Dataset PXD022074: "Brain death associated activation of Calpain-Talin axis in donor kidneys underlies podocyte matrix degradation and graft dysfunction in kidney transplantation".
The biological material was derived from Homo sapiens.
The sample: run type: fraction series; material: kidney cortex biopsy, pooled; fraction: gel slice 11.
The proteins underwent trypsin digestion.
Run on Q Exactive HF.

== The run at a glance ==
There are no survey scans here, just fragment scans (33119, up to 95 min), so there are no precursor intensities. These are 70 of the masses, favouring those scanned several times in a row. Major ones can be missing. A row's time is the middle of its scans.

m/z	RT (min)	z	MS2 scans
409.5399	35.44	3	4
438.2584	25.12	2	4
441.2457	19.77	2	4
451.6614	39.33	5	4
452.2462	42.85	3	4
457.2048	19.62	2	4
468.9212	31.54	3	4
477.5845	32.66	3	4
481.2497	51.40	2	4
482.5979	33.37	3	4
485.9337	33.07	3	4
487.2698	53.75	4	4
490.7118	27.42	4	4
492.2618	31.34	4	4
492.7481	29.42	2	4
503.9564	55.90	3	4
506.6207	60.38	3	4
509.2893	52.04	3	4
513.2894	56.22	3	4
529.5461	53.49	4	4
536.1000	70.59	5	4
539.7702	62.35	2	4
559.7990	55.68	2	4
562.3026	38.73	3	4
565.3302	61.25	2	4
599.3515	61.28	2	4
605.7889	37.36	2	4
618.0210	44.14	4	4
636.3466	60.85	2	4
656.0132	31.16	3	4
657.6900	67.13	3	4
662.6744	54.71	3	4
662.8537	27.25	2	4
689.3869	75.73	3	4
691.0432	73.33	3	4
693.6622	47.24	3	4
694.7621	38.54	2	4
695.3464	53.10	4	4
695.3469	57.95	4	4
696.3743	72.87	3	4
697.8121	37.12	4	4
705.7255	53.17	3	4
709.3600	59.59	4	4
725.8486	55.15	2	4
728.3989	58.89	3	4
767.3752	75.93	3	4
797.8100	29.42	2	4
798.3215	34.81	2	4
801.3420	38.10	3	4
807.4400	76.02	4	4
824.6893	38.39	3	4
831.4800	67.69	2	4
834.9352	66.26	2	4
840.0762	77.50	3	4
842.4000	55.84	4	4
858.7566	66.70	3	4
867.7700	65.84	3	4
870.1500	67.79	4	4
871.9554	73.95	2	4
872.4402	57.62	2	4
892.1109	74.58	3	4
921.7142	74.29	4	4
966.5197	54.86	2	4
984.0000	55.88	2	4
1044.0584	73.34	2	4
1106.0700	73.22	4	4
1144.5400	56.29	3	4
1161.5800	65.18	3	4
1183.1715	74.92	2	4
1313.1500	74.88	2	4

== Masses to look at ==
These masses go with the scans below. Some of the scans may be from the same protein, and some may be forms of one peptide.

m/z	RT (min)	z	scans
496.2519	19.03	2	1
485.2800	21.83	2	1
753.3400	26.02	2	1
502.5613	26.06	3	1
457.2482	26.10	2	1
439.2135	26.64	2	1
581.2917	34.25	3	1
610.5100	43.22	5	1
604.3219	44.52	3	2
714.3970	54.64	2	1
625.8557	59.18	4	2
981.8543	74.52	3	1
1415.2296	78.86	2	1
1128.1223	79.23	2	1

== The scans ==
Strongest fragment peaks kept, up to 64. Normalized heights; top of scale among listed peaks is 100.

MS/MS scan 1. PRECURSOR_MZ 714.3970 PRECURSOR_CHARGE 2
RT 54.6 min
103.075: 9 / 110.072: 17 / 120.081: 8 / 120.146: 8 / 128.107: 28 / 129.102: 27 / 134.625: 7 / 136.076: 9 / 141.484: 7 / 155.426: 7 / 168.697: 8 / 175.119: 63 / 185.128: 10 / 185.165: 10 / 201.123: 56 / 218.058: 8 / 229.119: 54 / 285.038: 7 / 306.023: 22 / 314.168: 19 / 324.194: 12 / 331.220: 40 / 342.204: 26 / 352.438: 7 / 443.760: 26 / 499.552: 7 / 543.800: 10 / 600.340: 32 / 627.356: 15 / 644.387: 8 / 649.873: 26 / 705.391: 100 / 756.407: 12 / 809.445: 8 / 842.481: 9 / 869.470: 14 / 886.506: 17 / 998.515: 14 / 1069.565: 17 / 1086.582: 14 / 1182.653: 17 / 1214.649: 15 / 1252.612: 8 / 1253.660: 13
Interpretation: EVLAELEALERR [almost certain, 99%]
Protein: Phosphoenolpyruvate carboxykinase [GTP], mitochondrial (PCK2, Q16822)
Annotated peaks: 175.119 (y(1)+), 185.128 (internal-LA), 201.123 (a(2)+), 229.119 (b(2)+), 314.168 (internal-LAE), 324.194 (b(3)-H2O+), 331.220 (y(2)+), 342.204 (b(3)+), 443.760 (y(7)++), 543.800 (y(9)++), 600.340 (y(10)++), 627.356 (y(5)-NH3+), 644.387 (y(5)+), 649.873 (y(11)++), 705.391 (precursor-H2O++), 756.407 (y(6)-NH3+), 869.470 (y(7)-NH3+), 886.506 (y(7)+), 998.515 (y(8)-NH3+), 1069.565 (y(9)-NH3+), 1086.582 (y(9)+), 1182.653 (y(10)-NH3+), 1253.660 (b(11)+)

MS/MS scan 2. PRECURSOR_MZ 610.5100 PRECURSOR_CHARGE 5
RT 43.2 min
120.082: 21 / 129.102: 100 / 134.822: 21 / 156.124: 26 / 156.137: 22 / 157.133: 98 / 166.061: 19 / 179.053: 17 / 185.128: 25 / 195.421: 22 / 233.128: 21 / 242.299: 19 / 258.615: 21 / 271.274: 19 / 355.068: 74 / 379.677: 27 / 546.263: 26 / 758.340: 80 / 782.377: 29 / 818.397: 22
Interpretation: ALETMNKYDLSGRPLNIKEDPDGENAR at M+2 [about even, 50%]
Protein: Myelin expression factor 2 (MYEF2, Q9P2K5), if the peptide is right
Annotated peaks: 157.133 (a(2)+), 185.128 (b(2)+), 379.677 (y(7)++), 546.263 (b(5)+), 758.340 (y(7)+)

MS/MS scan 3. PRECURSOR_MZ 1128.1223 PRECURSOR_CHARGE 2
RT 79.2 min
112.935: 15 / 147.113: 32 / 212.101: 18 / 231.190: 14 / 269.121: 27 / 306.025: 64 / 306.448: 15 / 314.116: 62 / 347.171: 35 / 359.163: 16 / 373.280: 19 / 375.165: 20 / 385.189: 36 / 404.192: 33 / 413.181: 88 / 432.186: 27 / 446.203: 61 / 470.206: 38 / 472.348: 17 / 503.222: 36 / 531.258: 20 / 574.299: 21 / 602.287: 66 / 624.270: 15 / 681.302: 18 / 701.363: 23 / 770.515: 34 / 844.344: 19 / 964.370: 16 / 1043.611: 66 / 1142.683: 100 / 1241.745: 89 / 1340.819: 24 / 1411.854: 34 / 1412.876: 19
Interpretation: C[+39.9949]VAVGPGGYAVVVC[+57.0215]IGQIVLLK [more likely than not, 70%]
Protein: WD repeat-containing protein 1 (WDR1, O75083), if the peptide is right
Annotated peaks: 147.113 (y(1)+), 212.101 (internal-GPG), 269.121 (internal-GPGG), 314.116 (b(3)+), 373.280 (y(3)+), 375.165 (internal-PGGY), 385.189 (a(4)+), 413.181 (b(4)+), 446.203 (internal-PGGYA), 470.206 (b(5)+), 472.348 (y(4)+), 624.270 (b(7)+), 681.302 (b(8)+), 770.515 (y(7)+), 844.344 (b(9)+), 1043.611 (y(9)+), 1142.683 (y(10)+), 1241.745 (y(11)+), 1340.819 (y(12)+), 1411.854 (y(13)+)

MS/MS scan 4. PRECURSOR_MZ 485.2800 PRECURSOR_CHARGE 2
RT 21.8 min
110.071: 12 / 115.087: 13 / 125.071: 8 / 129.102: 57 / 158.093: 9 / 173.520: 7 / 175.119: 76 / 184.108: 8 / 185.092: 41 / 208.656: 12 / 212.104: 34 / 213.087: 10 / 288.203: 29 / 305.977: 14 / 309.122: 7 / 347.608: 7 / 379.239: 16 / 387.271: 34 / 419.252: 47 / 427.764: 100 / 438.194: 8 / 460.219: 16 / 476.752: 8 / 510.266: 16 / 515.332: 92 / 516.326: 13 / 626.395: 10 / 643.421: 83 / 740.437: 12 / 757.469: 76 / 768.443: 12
Interpretation: DPNKQVIR [almost certain, 99%]
Protein: Eukaryotic translation initiation factor 3 subunit D (EIF3D, O15371)
Annotated peaks: 158.093 (y(1)-NH3+), 175.119 (y(1)+), 184.108 (internal-PN-CO), 185.092 (a(2)+), 212.104 (internal-PN), 213.087 (b(2)+), 288.203 (y(2)+), 309.122 (b(3)-H2O+), 379.239 (y(6)++), 387.271 (y(3)+), 419.252 (y(7)-NH3++), 427.764 (y(7)++), 438.194 (b(4)-NH3+), 515.332 (y(4)+), 626.395 (y(5)-NH3+), 643.421 (y(5)+), 740.437 (y(6)-NH3+), 757.469 (y(6)+)

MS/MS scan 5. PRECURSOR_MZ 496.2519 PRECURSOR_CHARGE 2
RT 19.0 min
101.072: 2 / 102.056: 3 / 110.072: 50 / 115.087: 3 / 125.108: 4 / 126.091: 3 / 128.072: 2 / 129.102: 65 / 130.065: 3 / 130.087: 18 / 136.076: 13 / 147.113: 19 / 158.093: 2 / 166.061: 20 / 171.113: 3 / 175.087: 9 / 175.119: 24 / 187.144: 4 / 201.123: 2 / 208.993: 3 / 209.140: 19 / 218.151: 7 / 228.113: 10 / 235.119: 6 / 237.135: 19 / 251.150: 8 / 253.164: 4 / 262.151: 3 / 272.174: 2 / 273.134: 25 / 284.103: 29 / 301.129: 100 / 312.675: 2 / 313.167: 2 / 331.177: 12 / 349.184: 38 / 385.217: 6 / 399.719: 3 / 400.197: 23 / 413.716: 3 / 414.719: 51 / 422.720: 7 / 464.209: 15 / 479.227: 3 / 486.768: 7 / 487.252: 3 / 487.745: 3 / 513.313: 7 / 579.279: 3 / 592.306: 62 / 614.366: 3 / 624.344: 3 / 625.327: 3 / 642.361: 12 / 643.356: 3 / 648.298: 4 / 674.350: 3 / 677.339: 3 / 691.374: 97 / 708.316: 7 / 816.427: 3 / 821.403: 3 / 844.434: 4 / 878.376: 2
Interpretation: YHVKDSSR [almost certain, 99%]
Protein: Eukaryotic translation initiation factor 3 subunit D (EIF3D, O15371)
Annotated peaks: 110.072 (imm(H)), 136.076 (imm(Y)), 158.093 (y(1)-NH3+), 175.119 (y(1)+), 209.140 (internal-HV-CO), 237.135 (internal-HV), 262.151 (y(2)+), 273.134 (a(2)+), 301.129 (b(2)+), 349.184 (y(3)+), 400.197 (b(3)+), 414.719 (y(7)++), 464.209 (y(4)+), 592.306 (y(5)+), 674.350 (y(6)-NH3+), 691.374 (y(6)+)

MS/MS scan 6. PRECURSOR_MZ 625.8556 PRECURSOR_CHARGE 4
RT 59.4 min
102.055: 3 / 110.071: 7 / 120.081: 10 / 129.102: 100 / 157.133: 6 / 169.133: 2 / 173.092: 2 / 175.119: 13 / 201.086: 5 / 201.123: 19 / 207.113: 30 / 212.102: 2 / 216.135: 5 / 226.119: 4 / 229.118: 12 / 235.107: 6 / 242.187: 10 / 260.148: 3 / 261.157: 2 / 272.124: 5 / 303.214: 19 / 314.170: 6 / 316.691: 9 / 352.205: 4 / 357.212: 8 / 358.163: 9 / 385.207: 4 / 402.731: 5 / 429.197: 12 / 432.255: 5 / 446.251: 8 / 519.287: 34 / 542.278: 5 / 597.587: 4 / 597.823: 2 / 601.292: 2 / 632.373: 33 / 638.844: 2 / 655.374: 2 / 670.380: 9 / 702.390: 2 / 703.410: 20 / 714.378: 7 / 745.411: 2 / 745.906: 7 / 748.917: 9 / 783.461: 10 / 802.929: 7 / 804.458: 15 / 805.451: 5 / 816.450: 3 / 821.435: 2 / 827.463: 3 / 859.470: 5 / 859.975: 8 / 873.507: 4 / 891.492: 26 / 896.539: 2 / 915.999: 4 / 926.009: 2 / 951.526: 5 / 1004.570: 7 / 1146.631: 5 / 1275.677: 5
Interpretation: EIGLVSAC[+57.0215]GIIVGNIIGSGIFVSPK [about even, 55%]
Protein: Large neutral amino acids transporter small subunit 2 (SLC7A8, Q9UHI5), if the peptide is right
Annotated peaks: 102.055 (a(1)+), 120.081 (imm(F)), 129.102 (y(1)-H2O+), 314.170 (y(3)-NH3+), 446.251 (y(9)++), 670.380 (b(7)+), 816.450 (y(8)-H2O+), 891.492 (y(9)+), 915.999 (y(18)++), 951.526 (y(19)++), 1004.570 (y(10)+)

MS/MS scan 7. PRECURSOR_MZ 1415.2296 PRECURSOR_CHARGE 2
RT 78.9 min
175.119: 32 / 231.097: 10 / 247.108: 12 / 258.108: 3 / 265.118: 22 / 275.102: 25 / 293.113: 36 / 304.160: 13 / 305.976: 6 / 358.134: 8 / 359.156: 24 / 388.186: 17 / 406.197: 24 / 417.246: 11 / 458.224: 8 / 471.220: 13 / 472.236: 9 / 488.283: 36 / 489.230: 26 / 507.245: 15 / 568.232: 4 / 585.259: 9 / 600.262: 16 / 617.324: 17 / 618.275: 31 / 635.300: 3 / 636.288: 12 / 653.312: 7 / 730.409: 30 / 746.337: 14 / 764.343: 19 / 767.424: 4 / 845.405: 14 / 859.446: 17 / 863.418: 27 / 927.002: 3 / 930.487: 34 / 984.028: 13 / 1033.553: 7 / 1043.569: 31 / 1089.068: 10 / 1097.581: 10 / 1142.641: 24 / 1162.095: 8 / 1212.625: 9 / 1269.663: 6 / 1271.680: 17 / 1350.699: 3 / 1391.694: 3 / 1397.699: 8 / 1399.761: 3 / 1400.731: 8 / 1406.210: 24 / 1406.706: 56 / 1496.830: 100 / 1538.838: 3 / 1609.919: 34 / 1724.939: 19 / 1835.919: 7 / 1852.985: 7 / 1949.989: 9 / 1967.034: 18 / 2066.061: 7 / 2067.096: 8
Interpretation: [+42.0106]-SYLTEQVNQDLPKEVLAELEALER [highly likely, 90%]
Protein: Phosphoenolpyruvate carboxykinase [GTP], mitochondrial (PCK2, Q16822)
Annotated peaks: 175.119 (y(1)+), 231.097 (internal-TE), 258.108 (internal-EQ), 265.118 (a(2)+), 275.102 (b(2)-H2O+), 293.113 (b(2)+), 304.160 (y(2)+), 358.134 (internal-NQD), 359.156 (internal-TEQ), 388.186 (b(3)-H2O+), 406.197 (b(3)+), 417.246 (y(3)+), 458.224 (internal-TEQV), 471.220 (internal-EQVN), 472.236 (internal-LTEQ), 488.283 (y(4)+), 489.230 (b(4)-H2O+), 507.245 (b(4)+), 617.324 (y(5)+), 618.275 (b(5)-H2O+), 636.288 (b(5)+), 730.409 (y(6)+), 746.337 (b(6)-H2O+), 764.343 (b(6)+), 845.405 (b(7)-H2O+), 859.446 (y(7)+), 863.418 (b(7)+), 927.002 (y(16)++), 930.487 (y(8)+), 984.028 (y(17)++), 1033.553 (y(18)++), 1043.569 (y(9)+), 1089.068 (y(19)-NH3++), 1097.581 (y(19)++), 1142.641 (y(10)+), 1162.095 (y(20)++), 1212.625 (y(21)++), 1271.680 (y(11)+), 1350.699 (y(23)++), 1399.761 (y(12)+), 1406.210 (precursor-H2O++), 1406.706 (precursor-NH3++), 1496.830 (y(13)+), 1609.919 (y(14)+), 1724.939 (y(15)+), 1852.985 (y(16)+), 1949.989 (y(17)-NH3+), 1967.034 (y(17)+)

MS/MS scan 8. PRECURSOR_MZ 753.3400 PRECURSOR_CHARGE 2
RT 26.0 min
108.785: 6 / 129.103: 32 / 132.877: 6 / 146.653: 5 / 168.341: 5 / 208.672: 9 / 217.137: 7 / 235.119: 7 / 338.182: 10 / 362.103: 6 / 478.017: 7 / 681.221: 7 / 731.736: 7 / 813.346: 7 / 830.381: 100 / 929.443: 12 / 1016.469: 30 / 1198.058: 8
Interpretation: MDDKSVPHEEYR [highly likely, 90%]
Protein: Myelin expression factor 2 (MYEF2, Q9P2K5)
Annotated peaks: 235.119 (internal-PH), 338.182 (y(2)+), 362.103 (b(3)+), 813.346 (y(6)-NH3+), 830.381 (y(6)+), 929.443 (y(7)+), 1016.469 (y(8)+)

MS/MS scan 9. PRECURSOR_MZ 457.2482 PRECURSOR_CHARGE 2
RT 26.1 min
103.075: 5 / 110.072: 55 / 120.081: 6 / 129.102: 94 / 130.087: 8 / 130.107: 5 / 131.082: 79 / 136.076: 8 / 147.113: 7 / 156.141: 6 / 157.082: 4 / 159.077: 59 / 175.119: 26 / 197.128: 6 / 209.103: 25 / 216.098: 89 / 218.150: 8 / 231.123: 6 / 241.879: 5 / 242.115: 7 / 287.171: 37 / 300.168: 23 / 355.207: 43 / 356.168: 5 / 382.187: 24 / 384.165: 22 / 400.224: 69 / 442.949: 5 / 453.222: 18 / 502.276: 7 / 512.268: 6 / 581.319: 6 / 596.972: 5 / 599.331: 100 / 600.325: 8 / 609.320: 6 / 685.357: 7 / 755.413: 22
Interpretation: SAGVPFHAK [almost certain, 99%]
Protein: Negative elongation factor A (NELFA, Q9H3P2)
Annotated peaks: 110.072 (imm(H)), 120.081 (imm(F)), 129.102 (y(1)-H2O+), 130.087 (y(1)-NH3+), 130.107 (y(1)-H2O+ M+1), 131.082 (a(2)+), 147.113 (y(1)+), 159.077 (b(2)+), 197.128 (internal-VP), 209.103 (internal-HA), 216.098 (b(3)+), 218.150 (y(2)+), 300.168 (y(5)++), 355.207 (y(3)+), 382.187 (internal-PFH), 453.222 (internal-PFHA), 502.276 (y(4)+), 599.331 (y(5)+), 755.413 (y(7)+)

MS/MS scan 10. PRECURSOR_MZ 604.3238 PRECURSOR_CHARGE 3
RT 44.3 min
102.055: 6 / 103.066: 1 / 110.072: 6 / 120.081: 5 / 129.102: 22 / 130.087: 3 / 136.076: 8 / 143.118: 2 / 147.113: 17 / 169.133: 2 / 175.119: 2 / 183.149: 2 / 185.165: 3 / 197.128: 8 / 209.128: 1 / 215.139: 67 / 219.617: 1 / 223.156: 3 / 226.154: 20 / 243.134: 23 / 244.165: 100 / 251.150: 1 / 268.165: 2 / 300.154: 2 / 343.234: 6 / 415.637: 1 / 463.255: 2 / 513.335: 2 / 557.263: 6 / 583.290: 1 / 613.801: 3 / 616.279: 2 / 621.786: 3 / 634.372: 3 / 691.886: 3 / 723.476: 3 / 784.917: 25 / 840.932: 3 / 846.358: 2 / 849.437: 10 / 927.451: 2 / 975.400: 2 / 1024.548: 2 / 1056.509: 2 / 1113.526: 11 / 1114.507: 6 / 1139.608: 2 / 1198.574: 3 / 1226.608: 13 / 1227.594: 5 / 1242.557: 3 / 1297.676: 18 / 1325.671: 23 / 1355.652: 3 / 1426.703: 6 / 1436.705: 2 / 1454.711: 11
Interpretation: LEGEDSARETPIGLVPK [almost certain, 99%]
Protein: Phosphoenolpyruvate carboxykinase [GTP], mitochondrial (PCK2, Q16822)
Annotated peaks: 102.055 (imm(E)), 129.102 (y(1)-H2O+), 130.087 (y(1)-NH3+), 147.113 (y(1)+), 169.133 (internal-VP-CO), 197.128 (internal-VP), 215.139 (a(2)+), 226.154 (y(2)-H2O+), 243.134 (b(2)+), 244.165 (y(2)+), 268.165 (internal-PIG), 300.154 (b(3)+), 343.234 (y(3)+), 513.335 (y(5)+), 634.372 (y(12)++), 691.886 (y(13)++), 723.476 (y(7)+), 784.917 (y(15)++), 840.932 (y(16)-NH3++), 849.437 (y(16)++), 1355.652 (b(13)+)

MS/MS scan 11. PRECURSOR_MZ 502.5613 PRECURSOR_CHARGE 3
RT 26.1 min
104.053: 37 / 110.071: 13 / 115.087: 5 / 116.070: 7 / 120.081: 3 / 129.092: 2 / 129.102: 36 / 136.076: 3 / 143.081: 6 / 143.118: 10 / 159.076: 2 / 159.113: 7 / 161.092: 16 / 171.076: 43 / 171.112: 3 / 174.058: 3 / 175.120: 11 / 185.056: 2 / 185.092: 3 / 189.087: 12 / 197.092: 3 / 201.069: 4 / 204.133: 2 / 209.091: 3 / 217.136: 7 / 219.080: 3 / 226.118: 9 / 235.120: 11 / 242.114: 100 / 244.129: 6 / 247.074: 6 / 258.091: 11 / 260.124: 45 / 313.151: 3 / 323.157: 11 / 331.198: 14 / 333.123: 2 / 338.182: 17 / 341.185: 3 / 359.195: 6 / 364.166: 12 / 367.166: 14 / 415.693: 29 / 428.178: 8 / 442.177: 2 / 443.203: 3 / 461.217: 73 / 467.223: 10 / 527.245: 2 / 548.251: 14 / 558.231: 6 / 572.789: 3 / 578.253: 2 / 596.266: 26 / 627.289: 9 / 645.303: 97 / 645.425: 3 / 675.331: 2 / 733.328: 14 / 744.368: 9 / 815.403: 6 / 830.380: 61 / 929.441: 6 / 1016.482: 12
Same neutral mass as scan 8, at another charge and at about the same time. Shared peaks include scan 8's y(2)+, y(6)+, y(7)+ and y(8)+.
Interpretation: MDDKSVPHEEYR [almost certain, 99%]
Protein: Myelin expression factor 2 (MYEF2, Q9P2K5)
Annotated peaks: 104.053 (imm(M)), 110.071 (imm(H)), 136.076 (imm(Y)), 175.120 (y(1)+), 219.080 (a(2)+), 247.074 (b(2)+), 338.182 (y(2)+), 367.166 (y(5)++), 415.693 (y(6)++), 467.223 (y(3)+), 572.789 (y(9)++), 578.253 (y(4)-H2O+), 596.266 (y(4)+), 733.328 (y(5)+), 830.380 (y(6)+), 929.441 (y(7)+), 1016.482 (y(8)+)
Likely interfering peptide: TSAVPSPC[+57.0215]GK [z=2] - 189.087 (b(2)+), 204.133 (y(2)+), 260.124 (b(3)+), 359.195 (b(4)+), 364.166 (y(3)+), 461.217 (y(4)+), 548.251 (y(5)+), 645.303 (y(6)+), 744.368 (y(7)+), 815.403 (y(8)+)

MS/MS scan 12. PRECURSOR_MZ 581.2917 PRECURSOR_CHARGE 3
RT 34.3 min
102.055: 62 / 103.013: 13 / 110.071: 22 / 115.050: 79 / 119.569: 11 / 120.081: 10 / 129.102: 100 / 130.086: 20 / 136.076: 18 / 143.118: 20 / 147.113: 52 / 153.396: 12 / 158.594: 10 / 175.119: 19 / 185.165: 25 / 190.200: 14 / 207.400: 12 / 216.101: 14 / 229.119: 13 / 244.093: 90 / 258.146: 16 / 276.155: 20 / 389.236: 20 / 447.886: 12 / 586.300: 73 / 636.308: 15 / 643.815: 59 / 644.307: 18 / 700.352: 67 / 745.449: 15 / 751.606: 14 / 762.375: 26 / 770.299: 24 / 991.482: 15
Interpretation: GGEVLDSSHDDIKLEK [almost certain, 99%]
Protein: ATP-dependent clpX-like chaperone, mitochondrial (CLPX, O76031)
Annotated peaks: 102.055 (imm(E)), 110.071 (imm(H)), 115.050 (b(2)+), 129.102 (y(1)-H2O+), 130.086 (y(1)-NH3+), 147.113 (y(1)+), 216.101 (a(3)+), 229.119 (internal-EV), 244.093 (b(3)+), 258.146 (y(2)-H2O+), 276.155 (y(2)+), 389.236 (y(3)+), 586.300 (y(10)++), 643.815 (y(11)++), 700.352 (y(12)++), 745.449 (y(6)+)

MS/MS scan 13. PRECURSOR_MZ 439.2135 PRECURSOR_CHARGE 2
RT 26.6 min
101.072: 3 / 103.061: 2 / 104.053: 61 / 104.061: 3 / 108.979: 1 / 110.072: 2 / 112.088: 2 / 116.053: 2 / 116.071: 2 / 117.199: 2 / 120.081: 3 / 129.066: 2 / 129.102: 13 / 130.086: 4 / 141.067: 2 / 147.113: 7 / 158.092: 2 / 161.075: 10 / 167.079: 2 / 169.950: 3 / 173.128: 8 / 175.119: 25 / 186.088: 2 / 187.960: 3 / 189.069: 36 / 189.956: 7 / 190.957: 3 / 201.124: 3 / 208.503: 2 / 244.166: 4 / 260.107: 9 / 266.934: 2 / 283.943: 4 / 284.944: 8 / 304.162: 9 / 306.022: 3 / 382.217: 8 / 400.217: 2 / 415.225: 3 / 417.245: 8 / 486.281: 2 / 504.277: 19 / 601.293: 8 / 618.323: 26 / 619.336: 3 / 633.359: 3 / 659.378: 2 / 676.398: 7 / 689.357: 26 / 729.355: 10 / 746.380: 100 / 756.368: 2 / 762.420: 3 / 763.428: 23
Interpretation: MGANSLER [almost certain, 99%]
Protein: Heterogeneous nuclear ribonucleoprotein M (HNRNPM, P52272)
Annotated peaks: 101.072 (internal-GA-CO), 104.053 (imm(M)), 112.088 (imm(R-NH3)), 129.066 (internal-GA), 158.092 (y(1)-NH3+), 161.075 (a(2)+), 173.128 (internal-SL-CO), 175.119 (y(1)+), 186.088 (internal-AN), 189.069 (b(2)+), 201.124 (internal-SL), 260.107 (b(3)+), 304.162 (y(2)+), 400.217 (y(3)-NH3+), 417.245 (y(3)+), 504.277 (y(4)+), 601.293 (y(5)-NH3+), 618.323 (y(5)+), 689.357 (y(6)+), 729.355 (y(7)-NH3+), 746.380 (y(7)+)

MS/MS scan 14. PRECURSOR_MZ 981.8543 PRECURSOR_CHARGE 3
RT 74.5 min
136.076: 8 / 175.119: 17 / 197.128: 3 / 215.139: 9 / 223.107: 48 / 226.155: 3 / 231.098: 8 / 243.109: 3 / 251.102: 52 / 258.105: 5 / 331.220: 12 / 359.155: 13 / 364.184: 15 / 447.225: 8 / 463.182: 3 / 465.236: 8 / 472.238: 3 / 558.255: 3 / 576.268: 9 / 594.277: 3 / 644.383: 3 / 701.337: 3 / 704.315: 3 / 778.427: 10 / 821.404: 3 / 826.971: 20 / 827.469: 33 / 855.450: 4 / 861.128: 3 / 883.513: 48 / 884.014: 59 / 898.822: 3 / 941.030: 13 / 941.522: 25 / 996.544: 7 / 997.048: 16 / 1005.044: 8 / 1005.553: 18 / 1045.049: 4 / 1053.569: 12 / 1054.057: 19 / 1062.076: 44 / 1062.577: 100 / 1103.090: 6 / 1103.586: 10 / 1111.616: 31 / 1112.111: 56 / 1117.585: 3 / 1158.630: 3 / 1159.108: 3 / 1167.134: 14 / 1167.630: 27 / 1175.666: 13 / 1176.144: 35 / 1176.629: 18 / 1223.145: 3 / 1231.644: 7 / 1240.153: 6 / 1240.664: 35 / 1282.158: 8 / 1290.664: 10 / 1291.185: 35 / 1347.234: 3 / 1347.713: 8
Against scan 1, the neutral mass is about 1515.76 Da heavier. The peaks in common include that scan's y(1)+, y(2)+ and y(5)+.
Interpretation: SYLTEQVNQDLPKEVLAELEALERR [almost certain, 99%]
Protein: Phosphoenolpyruvate carboxykinase [GTP], mitochondrial (PCK2, Q16822)
Annotated peaks: 136.076 (imm(Y)), 175.119 (y(1)+), 197.128 (internal-LT-H2O), 215.139 (internal-LT), 223.107 (a(2)+), 226.155 (internal-PK), 231.098 (internal-TE), 243.109 (internal-NQ), 251.102 (b(2)+), 331.220 (y(2)+), 359.155 (internal-TEQ), 364.184 (b(3)+), 447.225 (b(4)-H2O+), 465.236 (b(4)+), 472.238 (internal-LTEQ), 576.268 (b(5)-H2O+), 594.277 (b(5)+), 644.383 (y(5)+), 704.315 (b(6)-H2O+), 821.404 (b(7)+), 826.971 (y(14)++), 827.469 (y(14)++ M+1), 883.513 (y(15)++), 884.014 (y(15)++ M+1), 941.030 (y(16)++), 996.544 (y(17)-NH3++), 1005.044 (y(17)++), 1005.553 (y(17)++ M+1), 1053.569 (y(18)-NH3++), 1062.076 (y(18)++), 1062.577 (y(18)++ M+1), 1103.090 (y(19)-NH3++), 1103.586 (y(19)-NH3++ M+1), 1111.616 (y(19)++), 1112.111 (y(19)++ M+1), 1167.134 (y(20)-NH3++), 1167.630 (y(20)-NH3++ M+1), 1231.644 (y(21)-NH3++), 1240.153 (y(21)++), 1282.158 (y(22)-NH3++), 1290.664 (y(22)++), 1347.234 (y(23)++)

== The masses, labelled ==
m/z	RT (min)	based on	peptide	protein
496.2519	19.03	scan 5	YHVKDSSR	EIF3D
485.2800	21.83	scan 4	DPNKQVIR	EIF3D
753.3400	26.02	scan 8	MDDKSVPHEEYR	MYEF2
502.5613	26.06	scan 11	MDDKSVPHEEYR	MYEF2
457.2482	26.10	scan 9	SAGVPFHAK	NELFA
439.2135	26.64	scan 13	MGANSLER	HNRNPM
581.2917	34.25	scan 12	GGEVLDSSHDDIKLEK	CLPX
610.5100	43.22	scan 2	ALETMNKYDLSGRPLNIKEDPDGENAR at M+2 (uncertain)	MYEF2, if the peptide is right
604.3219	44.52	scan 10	LEGEDSARETPIGLVPK	PCK2
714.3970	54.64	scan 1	EVLAELEALERR	PCK2
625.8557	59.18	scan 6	EIGLVSAC[+57.0215]GIIVGNIIGSGIFVSPK (uncertain)	SLC7A8, if the peptide is right
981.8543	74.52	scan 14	SYLTEQVNQDLPKEVLAELEALERR	PCK2
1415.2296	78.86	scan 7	[+42.0106]-SYLTEQVNQDLPKEVLAELEALER	PCK2
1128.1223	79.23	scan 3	C[+39.9949]VAVGPGGYAVVVC[+57.0215]IGQIVLLK (uncertain)	WDR1, if the peptide is right

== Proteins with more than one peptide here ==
- Scans 1, 7, 10 and 14: 4 peptides of Phosphoenolpyruvate carboxykinase [GTP], mitochondrial (PCK2, Q16822). These scans cover residues 562-578 and 612-636 of its 640 residues.
- Scans 4 and 5: 2 peptides of Eukaryotic translation initiation factor 3 subunit D (EIF3D, O15371). These scans cover residues 455-462 and 511-518 of its 548 residues.